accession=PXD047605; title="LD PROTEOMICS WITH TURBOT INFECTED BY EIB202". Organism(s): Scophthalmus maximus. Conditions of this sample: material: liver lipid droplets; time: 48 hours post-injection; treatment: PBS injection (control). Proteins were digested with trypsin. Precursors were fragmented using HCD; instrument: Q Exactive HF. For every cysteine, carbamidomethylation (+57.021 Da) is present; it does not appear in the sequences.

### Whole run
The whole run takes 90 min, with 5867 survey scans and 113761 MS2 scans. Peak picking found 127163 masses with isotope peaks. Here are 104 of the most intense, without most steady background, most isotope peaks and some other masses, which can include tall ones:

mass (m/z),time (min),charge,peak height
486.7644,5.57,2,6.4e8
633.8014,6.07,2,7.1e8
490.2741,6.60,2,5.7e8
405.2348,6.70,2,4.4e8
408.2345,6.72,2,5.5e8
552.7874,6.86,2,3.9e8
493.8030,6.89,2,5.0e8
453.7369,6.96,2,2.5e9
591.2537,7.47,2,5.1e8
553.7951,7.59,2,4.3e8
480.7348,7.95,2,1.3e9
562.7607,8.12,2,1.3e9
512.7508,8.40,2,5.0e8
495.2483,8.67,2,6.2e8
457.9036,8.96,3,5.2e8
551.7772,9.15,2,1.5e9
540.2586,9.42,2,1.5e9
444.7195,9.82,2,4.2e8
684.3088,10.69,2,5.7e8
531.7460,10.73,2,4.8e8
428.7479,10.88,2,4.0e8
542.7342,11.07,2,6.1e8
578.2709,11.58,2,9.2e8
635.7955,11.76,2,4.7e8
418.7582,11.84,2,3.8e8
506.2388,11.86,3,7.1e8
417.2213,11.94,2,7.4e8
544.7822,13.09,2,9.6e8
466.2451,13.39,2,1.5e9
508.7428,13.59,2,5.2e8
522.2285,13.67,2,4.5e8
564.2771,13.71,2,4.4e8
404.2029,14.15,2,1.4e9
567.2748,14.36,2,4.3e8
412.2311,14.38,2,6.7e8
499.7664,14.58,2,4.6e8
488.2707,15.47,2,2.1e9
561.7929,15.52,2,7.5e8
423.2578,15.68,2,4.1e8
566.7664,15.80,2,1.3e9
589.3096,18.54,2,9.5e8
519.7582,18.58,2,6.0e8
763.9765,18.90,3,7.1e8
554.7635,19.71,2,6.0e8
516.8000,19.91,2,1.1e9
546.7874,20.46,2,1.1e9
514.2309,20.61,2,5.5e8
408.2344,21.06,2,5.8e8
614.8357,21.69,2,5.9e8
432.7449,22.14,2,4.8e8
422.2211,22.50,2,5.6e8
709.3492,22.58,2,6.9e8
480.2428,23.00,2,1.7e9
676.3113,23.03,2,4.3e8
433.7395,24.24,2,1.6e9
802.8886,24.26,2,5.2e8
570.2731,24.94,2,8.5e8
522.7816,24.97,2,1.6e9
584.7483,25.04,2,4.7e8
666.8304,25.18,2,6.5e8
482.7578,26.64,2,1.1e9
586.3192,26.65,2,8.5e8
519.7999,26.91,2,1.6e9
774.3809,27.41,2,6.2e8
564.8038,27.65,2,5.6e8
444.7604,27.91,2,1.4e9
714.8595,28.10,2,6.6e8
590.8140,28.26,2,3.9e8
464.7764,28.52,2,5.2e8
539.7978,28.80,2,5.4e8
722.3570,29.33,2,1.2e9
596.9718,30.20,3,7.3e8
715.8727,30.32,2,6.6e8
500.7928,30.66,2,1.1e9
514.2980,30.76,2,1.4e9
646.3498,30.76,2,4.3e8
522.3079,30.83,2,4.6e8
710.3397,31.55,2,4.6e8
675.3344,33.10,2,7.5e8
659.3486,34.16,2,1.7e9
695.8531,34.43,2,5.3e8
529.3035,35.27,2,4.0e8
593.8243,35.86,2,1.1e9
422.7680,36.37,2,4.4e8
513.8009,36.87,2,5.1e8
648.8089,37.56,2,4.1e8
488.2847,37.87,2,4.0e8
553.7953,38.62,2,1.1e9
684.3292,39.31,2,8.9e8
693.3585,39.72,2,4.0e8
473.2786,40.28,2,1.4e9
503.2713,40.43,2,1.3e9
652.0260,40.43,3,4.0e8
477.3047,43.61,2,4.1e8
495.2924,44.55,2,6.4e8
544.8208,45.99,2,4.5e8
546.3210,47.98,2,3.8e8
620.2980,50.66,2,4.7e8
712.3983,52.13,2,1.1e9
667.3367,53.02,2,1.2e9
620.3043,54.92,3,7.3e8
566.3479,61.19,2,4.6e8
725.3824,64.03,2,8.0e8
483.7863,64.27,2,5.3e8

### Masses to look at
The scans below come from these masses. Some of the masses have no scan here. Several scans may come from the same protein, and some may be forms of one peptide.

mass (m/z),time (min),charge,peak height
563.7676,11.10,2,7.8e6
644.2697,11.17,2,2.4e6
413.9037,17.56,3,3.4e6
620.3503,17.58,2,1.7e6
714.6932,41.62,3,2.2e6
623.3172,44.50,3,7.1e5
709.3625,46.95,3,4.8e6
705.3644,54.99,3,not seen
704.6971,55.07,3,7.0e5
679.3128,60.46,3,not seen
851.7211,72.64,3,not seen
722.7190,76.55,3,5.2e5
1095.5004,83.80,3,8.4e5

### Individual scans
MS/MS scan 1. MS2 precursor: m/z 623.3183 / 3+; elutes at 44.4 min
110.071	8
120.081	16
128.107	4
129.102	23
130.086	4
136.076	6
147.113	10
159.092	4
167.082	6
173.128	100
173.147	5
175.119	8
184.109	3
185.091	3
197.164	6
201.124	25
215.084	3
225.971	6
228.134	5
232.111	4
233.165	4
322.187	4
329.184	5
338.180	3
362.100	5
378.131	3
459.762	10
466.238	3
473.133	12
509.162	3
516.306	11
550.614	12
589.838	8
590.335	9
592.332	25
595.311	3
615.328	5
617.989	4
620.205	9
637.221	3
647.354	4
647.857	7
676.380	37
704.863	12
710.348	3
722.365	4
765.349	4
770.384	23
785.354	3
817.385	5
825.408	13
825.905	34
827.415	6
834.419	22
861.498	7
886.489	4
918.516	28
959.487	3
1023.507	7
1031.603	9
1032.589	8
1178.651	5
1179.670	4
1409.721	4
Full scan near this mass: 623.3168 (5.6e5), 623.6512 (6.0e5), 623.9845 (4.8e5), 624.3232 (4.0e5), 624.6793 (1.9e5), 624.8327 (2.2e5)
Rank 1: TVQMDDFLGGKPIQYR
Conf.: 0.99
Assigned peaks:
Imm-F 120.081
Imm-Y 136.076
a2 173.128
y1 175.119
b2 201.124
int VQ 228.134
b3 329.184
y2 338.180
int MDD 362.100
int DDF 378.131
y8++ 459.762
y3 466.238
y9++ 516.306
y10++ 589.838
y10++ isotope 590.335
y11++ 647.354
y5 676.380
y12++ 704.863
y13++ 770.384
y14-H2O++ 825.408
y14-NH3++ 825.905
y14++ 834.419
y7 861.498
y8 918.516
y9 1031.603
y10 1178.651

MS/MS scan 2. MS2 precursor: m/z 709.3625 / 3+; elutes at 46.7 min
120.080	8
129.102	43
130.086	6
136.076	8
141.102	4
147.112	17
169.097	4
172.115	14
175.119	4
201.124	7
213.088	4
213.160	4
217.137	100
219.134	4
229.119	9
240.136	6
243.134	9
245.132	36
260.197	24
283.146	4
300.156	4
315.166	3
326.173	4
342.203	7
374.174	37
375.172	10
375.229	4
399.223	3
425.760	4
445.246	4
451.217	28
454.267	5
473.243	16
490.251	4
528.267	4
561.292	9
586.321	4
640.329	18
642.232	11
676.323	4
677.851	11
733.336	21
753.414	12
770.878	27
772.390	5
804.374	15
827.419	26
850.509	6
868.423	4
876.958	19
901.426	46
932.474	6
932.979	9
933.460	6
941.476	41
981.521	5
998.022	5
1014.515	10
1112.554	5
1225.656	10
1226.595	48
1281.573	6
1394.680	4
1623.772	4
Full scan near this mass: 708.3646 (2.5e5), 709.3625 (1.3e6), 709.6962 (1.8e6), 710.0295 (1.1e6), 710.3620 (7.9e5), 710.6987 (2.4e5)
Rank 1: MIEVLGEKPDLPAGDADDIK
Conf.: 0.99
Assigned peaks:
y1-H2O 129.102
y1-NH3 130.086
int PA-CO 141.102
y1 147.112
int PA 169.097
int EV-CO 201.124
int PD 213.088
int VL 213.160
a2 217.137
int EV 229.119
int IE 243.134
b2 245.132
y2 260.197
int LGE 300.156
int GEK 315.166
int PDL 326.173
int IEV 342.203
b3 374.174
y3 375.229
int EVLG 399.223
a4 445.246
y9++ 451.217
int KPDL 454.267
b4 473.243
y4 490.251
y5 561.292
b5 586.321
y6 676.323
y13++ 677.851
y7 733.336
y15++ 770.878
b7 772.390
y8 804.374
y16++ 827.419
y17++ 876.958
y9 901.426
y18-H2O++ 932.474
y18-H2O++ isotope 932.979
y18++ 941.476
y19++ 998.022
y10 1014.515
b10 1112.554
b11 1225.656
y12 1226.595

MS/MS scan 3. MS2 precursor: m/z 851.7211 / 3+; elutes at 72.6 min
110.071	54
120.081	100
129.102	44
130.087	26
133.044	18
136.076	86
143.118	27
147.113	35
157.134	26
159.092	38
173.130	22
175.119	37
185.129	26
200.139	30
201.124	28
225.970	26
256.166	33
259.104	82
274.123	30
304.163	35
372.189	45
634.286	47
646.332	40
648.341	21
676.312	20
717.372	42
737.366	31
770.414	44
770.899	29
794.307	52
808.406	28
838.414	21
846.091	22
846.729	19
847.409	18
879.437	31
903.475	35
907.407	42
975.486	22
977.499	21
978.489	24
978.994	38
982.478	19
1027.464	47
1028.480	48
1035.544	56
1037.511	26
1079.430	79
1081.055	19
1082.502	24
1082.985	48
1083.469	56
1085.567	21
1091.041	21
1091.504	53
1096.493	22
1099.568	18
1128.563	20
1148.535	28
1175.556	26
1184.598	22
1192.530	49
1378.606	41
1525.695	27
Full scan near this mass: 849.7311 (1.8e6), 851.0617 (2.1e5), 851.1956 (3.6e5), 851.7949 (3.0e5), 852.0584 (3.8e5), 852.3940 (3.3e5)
Rank 1: SGNLQYDLHFWLGDLCSQDER
Conf.: 0.99
Assigned peaks:
Imm-H 110.071
Imm-F 120.081
Imm-C(cam) 133.044
Imm-Y 136.076
Imm-W 159.092
y1 175.119
b3 259.104
y4++ 274.123
y2 304.163
b4 372.189
y5 634.286
y6 794.307
y7 907.407
y16++ 1027.464
b9 1028.480
y9 1079.430
y17-H2O++ 1082.502
y17-NH3++ 1082.985
y17++ 1091.504
b10 1175.556
y10 1192.530
y11 1378.606
y12 1525.695

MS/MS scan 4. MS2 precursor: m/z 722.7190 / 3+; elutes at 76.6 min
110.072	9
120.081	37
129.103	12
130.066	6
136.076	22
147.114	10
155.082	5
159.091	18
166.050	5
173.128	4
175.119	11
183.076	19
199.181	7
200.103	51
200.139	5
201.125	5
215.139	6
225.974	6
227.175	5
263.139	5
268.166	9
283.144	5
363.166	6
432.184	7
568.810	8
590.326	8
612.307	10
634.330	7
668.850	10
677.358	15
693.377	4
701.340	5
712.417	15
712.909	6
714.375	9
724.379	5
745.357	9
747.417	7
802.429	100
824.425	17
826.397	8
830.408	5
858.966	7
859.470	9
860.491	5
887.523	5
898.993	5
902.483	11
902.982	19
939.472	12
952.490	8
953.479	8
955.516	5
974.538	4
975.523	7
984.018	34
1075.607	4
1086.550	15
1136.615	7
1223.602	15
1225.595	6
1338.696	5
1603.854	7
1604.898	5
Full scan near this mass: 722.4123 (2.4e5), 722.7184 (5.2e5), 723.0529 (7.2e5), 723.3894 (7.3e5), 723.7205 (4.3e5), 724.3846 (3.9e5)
Rank 1: AQYSIPGILHFLQHEWAR
Conf.: 0.90
Assigned peaks:
Imm-H 110.072
Imm-F 120.081
Imm-Y 136.076
int PG 155.082
Imm-W 159.091
int SI-CO 173.128
y1 175.119
b2-NH3 183.076
int IL-CO 199.181
b2 200.103
int SI 201.125
int IL 227.175
int IPG 268.166
b3 363.166
b4-H2O 432.184
y9++ 612.307
y10++ 668.850
y13++ 802.429
y6 826.397
y14++ 858.966
y14++ isotope 859.470
y15++ 902.483
y15++ isotope 902.982
y7 939.472
b16-NH3++ 952.490
y16++ 984.018
y8 1086.550
y9 1223.602
y13 1603.854
Another precursor seems to contribute: LM[+15.9949]QEAGVPPGVVNIIFGTGPR, 3+, precursor 723.39. Ions: y6 634.330, b7 745.357, y7 747.417, y9 974.538

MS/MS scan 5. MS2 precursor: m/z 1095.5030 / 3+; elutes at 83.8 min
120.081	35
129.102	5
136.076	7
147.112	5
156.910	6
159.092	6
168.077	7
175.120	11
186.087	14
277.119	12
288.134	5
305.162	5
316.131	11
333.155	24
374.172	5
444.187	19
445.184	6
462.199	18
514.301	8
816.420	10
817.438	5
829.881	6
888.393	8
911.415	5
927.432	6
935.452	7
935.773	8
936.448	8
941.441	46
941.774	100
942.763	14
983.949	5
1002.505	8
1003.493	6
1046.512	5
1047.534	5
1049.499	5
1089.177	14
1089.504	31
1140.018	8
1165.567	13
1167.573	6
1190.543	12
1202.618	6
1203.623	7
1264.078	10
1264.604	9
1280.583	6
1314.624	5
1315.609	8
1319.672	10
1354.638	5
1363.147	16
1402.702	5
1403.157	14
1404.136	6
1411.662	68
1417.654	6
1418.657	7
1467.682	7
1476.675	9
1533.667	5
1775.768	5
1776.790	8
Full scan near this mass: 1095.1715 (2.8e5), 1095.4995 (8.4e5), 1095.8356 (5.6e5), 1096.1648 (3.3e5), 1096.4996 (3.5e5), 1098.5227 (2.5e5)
Rank 1: QGFEPPTFTGWFLGWDHDYWTSNPLER via the M+1 peak
Conf.: 0.99
Assigned peaks:
Imm-F 120.081
Imm-Y 136.076
Imm-W 159.092
b2-H2O 168.077
y1 175.120
b2 186.087
int FE 277.119
int WT 288.134
a3 305.162
b3-NH3 316.131
b3 333.155
int FEP 374.172
b4-H2O 444.187
b4 462.199
y4 514.301
y7 816.420
y14++ 888.393
y8 1002.505
parent-H2O+++ 1089.177
parent-NH3+++ 1089.504
y18++ 1140.018
y9 1165.567
y19++ 1190.543
y20++ 1264.078
y10 1280.583
y21++ 1314.624
y22++ 1363.147
y23-NH3++ 1403.157
y23++ 1411.662
y11 1417.654
y11 isotope 1418.657
y24-NH3++ 1467.682
y14 1775.768

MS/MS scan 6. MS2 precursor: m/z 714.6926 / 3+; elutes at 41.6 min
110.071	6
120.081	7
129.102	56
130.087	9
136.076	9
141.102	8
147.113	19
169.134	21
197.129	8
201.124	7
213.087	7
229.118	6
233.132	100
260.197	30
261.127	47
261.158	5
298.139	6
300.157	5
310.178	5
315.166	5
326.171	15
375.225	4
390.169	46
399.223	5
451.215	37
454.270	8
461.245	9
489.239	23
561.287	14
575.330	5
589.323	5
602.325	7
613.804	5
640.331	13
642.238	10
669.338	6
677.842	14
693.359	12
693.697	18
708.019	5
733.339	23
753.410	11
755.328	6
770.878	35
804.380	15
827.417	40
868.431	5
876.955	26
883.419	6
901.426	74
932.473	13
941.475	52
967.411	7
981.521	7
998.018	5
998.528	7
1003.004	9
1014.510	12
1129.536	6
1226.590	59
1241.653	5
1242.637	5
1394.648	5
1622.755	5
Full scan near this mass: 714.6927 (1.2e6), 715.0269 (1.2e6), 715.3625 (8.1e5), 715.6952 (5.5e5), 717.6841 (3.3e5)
Against scan 2, the neutral mass is about 15.99 Da heavier. The peaks in common include that scan's y10, y12, y13++, y15++, y16++, y17++, y18++ and y19++. Shifted by that mass: scan 2's b2 to 261.127, b3 to 390.169, b4 to 489.239, b5 to 602.325, b11 to 1241.653.
Rank 1: M[+15.9949]IEVLGEKPDLPAGDADDIK
Conf.: 0.99
Assigned peaks:
y1-H2O 129.102
y1-NH3 130.087
y1 147.113
b2-CH4SO 197.129
int EV-CO 201.124
int PD 213.087
int EV 229.118
a2 233.132
y2 260.197
b2 261.127
int LGE 300.157
int GEK 315.166
b3-CH4SO 326.171
y3 375.225
b3 390.169
int EVLG 399.223
y9++ 451.215
a4 461.245
b4 489.239
y5 561.287
b5 602.325
y12++ 613.804
y13-NH3++ 669.338
y13++ 677.842
parent-CH4SO+++ 693.359
parent-CH4SO+++ isotope 693.697
y7 733.339
y15++ 770.878
y8 804.380
y16++ 827.417
y17-NH3++ 868.431
y17++ 876.955
y9-H2O 883.419
y9 901.426
y18-H2O++ 932.473
y18++ 941.475
y19++ 998.018
y19++ isotope 998.528
y10 1014.510
y11 1129.536
y12 1226.590
b11 1241.653

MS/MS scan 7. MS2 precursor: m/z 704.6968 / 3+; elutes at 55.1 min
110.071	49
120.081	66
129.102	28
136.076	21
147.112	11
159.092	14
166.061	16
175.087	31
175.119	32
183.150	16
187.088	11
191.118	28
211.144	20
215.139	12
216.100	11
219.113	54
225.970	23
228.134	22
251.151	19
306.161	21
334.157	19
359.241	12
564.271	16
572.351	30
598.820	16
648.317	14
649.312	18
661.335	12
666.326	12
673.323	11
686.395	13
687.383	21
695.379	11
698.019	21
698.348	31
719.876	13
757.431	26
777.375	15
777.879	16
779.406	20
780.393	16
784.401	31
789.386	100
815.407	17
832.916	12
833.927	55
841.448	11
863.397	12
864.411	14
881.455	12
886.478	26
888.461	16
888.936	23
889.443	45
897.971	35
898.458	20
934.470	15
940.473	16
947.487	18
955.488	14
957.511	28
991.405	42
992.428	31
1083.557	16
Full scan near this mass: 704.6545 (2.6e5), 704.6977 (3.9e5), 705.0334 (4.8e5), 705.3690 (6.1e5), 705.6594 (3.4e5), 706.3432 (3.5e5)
Rank 1: FAVQVESVLNHVPQPEYR
Conf.: 0.90
Assigned peaks:
Imm-H 110.071
Imm-F 120.081
Imm-Y 136.076
y1 175.119
a2 191.118
b2 219.113
y4 564.271
y12++ 719.876
y13++ 784.401
y6 789.386
y14++ 833.927
y7 888.461
y15-NH3++ 889.443
y15++ 897.971
y16++ 947.487

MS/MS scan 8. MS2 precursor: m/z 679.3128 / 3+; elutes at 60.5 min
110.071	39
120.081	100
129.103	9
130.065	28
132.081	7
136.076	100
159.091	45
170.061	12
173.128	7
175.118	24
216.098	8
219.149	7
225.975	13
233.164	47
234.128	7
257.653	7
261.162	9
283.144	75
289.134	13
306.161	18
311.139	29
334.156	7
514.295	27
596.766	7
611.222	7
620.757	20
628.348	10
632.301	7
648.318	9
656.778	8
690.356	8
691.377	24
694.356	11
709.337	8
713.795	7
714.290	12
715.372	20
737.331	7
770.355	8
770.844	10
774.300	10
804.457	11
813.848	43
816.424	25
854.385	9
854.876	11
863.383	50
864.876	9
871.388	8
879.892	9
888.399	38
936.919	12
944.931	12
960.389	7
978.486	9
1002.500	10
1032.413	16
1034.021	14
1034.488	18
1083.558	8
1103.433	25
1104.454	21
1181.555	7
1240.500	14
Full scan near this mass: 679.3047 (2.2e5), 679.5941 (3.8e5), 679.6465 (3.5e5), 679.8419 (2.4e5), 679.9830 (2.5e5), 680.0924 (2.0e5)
Rank 1: FLGWDHDYWTSNPLER
Conf.: 0.99
Assigned peaks:
Imm-H 110.071
Imm-F 120.081
Imm-Y 136.076
Imm-W 159.091
y1 175.118
a2 233.164
y4++ 257.653
b2 261.162
y5-NH3++ 306.161
y4 514.295
y5 628.348
y11++ 709.337
y6 715.372
y7 816.424
b7 871.388
y14-NH3++ 879.892
y14++ 888.399
y15++ 944.931
y8 1002.500

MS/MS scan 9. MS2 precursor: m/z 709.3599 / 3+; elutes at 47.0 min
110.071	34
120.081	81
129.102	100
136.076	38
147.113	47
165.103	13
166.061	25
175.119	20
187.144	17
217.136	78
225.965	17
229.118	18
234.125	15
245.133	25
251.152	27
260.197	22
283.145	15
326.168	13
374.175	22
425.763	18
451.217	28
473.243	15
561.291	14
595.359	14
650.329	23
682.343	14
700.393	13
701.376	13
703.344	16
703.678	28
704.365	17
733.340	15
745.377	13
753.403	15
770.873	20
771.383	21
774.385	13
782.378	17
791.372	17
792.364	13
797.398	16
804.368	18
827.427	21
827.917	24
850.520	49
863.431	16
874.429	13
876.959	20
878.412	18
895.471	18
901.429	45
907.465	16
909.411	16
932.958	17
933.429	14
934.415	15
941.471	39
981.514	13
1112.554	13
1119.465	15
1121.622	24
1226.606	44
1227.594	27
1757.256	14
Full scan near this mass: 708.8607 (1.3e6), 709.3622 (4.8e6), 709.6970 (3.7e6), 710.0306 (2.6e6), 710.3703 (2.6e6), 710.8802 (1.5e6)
The same precursor as scan 2 and at about the same time. Recurring here: that scan's y8, y9, y9++, y12, y15++, y16++, y17++ and y18++.
Rank 1: MIEVLGEKPDLPAGDADDIK
Conf.: 0.99
Assigned peaks:
y1-H2O 129.102
y1 147.113
a2 217.136
b2 245.133
y2 260.197
b3 374.175
y9++ 451.217
b4 473.243
y5 561.291
parent-NH3+++ 703.678
y7 733.340
y15++ 770.873
b15-H2O++ 774.385
y8 804.368
y16++ 827.427
y17++ 876.959
y9 901.429
y18-NH3++ 932.958
y18++ 941.471
b10 1112.554
y12 1226.606

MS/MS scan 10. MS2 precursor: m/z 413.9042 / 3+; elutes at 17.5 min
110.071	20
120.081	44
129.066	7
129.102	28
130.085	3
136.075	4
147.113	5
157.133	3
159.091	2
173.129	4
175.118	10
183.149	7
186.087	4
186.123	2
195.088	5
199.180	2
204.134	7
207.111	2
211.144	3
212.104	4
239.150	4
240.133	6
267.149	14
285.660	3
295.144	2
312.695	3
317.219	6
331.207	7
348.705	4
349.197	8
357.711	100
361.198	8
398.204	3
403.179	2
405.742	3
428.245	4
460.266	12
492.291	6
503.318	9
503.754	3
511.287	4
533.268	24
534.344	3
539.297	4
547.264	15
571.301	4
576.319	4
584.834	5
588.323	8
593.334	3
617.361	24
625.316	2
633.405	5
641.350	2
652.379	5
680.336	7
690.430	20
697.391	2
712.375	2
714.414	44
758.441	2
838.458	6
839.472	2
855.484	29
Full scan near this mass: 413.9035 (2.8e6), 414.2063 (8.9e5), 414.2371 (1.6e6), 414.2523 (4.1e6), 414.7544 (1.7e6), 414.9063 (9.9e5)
Rank 1: AGQKPGLQVWR
Conf.: 0.99
Assigned peaks:
b2 129.066
Imm-W 159.091
y1 175.118
y2 361.198
y7++ 428.245
y3 460.266
y8++ 492.291
b6 539.297
y4-NH3 571.301
y10-NH3++ 576.319
y10++ 584.834
y4 588.323
b7 652.379
y6 758.441
y7-NH3 838.458
y7 855.484

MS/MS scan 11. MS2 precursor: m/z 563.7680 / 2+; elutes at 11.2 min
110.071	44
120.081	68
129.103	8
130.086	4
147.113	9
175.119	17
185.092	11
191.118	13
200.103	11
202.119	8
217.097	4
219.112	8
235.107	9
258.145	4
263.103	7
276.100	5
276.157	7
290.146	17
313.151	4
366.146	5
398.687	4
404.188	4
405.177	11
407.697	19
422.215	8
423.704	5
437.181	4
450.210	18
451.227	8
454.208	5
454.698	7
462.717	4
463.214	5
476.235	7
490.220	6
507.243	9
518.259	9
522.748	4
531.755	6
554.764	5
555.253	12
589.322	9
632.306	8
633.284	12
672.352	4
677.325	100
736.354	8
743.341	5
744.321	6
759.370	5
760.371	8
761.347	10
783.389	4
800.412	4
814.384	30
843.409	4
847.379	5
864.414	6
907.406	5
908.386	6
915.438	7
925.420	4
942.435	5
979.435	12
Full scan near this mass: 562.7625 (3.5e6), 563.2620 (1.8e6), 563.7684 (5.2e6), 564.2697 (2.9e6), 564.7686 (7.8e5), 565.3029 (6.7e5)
Rank 1: [+42.0106]-AAQHPEFER
Conf.: 0.99
Assigned peaks:
Imm-H 110.071
Imm-F 120.081
y1 175.119
b2 185.092
int AQ 200.103
b4-NH3++ 217.097
b3 313.151
y6-H2O++ 398.687
y6++ 407.697
a4 422.215
b4 450.210
y3 451.227
y7-H2O++ 462.717
y7-NH3++ 463.214
y8++ 507.243
parent-H2O++ 554.764
parent-NH3++ 555.253
y5 677.325
y6 814.384
y7-NH3 925.420
y7 942.435
Another precursor seems to contribute: FDQM[+15.9949]LAEEK, 2+, precursor 563.76. Ions: y1 147.113, b2 263.103, y2 276.157, y4 476.235, y5 589.322, y6 736.354, y7 864.414, y8 979.435

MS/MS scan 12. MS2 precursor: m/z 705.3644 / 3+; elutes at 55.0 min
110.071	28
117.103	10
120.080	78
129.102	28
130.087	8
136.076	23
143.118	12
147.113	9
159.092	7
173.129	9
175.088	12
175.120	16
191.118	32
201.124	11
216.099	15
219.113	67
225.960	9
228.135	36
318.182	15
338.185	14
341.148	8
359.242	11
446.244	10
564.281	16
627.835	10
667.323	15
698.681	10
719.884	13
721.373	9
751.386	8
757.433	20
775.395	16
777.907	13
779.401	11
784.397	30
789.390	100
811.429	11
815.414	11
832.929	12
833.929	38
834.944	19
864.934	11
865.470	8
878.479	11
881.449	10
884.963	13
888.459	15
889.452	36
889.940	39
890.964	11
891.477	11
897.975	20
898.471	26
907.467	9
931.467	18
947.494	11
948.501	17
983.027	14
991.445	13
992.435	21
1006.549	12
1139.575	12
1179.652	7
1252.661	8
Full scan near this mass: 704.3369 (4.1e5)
Rank 1: FAVQVESVLNHVPQPEYR via the M+2 peak
Conf.: 0.90
Assigned peaks:
Imm-H 110.071
Imm-F 120.080
Imm-Y 136.076
y1 175.120
a2 191.118
b2 219.113
int VQ 228.135
b3 318.182
y2 338.185
b4 446.244
y4 564.281
y12++ 719.884
y13-H2O++ 775.395
y13++ 784.397
y6 789.390
y14++ 833.929
y7 888.459
y15-NH3++ 889.452
y15++ 897.975
y15++ isotope 898.471
y16++ 947.494
y17++ 983.027
y9 1139.575
y10 1252.661

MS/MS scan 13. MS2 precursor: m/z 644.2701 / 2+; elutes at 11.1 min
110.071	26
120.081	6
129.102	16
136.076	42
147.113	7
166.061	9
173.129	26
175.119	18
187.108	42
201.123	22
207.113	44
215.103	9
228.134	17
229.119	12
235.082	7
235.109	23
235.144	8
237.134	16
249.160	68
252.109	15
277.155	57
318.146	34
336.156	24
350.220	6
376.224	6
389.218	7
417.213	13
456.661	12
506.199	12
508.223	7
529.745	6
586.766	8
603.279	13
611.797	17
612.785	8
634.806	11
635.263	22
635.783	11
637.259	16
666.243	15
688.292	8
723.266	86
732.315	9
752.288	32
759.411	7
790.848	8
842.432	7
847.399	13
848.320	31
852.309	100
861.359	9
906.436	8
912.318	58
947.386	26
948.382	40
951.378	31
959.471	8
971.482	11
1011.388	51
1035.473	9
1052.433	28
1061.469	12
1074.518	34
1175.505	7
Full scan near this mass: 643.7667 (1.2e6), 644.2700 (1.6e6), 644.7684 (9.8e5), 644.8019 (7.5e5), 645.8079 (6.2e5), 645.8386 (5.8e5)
Rank 1: LYVCDEGM[+15.9949]ER
Conf.: 0.99
Assigned peaks:
Imm-Y 136.076
y1 175.119
a2 249.160
b2 277.155
b3 376.224
y7++ 456.661
y8++ 506.199
y4 508.223
parent-H2O++ 635.263
y5 637.259
y6-CH4SO 688.292
y6 752.288
y7-CH4SO 848.320
y7 912.318
y8-CH4SO 947.386
y8 1011.388
Another precursor seems to contribute: SFTVEGGCCGGR, 2+, precursor 643.77. Ions: b2 235.109, b3 336.156, y6 666.243, y7 723.266, y8 852.309, y9 951.378

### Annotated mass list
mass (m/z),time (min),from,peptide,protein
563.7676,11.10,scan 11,[+42.0106]-AAQHPEFER,gsna
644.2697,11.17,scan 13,LYVCDEGM[+15.9949]ER,gsna
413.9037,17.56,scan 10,AGQKPGLQVWR,gsna
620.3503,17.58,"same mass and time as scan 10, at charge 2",AGQKPGLQVWR,gsna
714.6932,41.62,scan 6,M[+15.9949]IEVLGEKPDLPAGDADDIK,gsna
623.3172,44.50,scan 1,TVQMDDFLGGKPIQYR,gsna
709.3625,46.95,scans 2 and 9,MIEVLGEKPDLPAGDADDIK,gsna
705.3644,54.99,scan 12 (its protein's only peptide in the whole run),FAVQVESVLNHVPQPEYR via the M+2 peak,Phosphorylase b kinase regulatory subunit (A0A6A4T5Y1) (rests on one peptide)
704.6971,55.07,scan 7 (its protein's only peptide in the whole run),FAVQVESVLNHVPQPEYR,Phosphorylase b kinase regulatory subunit (A0A6A4T5Y1) (rests on one peptide)
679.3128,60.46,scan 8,FLGWDHDYWTSNPLER,gsna
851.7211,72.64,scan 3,SGNLQYDLHFWLGDLCSQDER,gsna
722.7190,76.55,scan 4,AQYSIPGILHFLQHEWAR,STRN
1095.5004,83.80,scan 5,QGFEPPTFTGWFLGWDHDYWTSNPLER via the M+1 peak,gsna

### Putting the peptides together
- Scans 1, 2, 3, 5, 6, 8, 9, 10, 11 and 13: 8 peptides of Gelsolin (gsna, A0A8D3DSU6). These scans cover residues 53-72, 105-125, 132-147, 258-267, 270-289 and 728-754 of its 761 residues.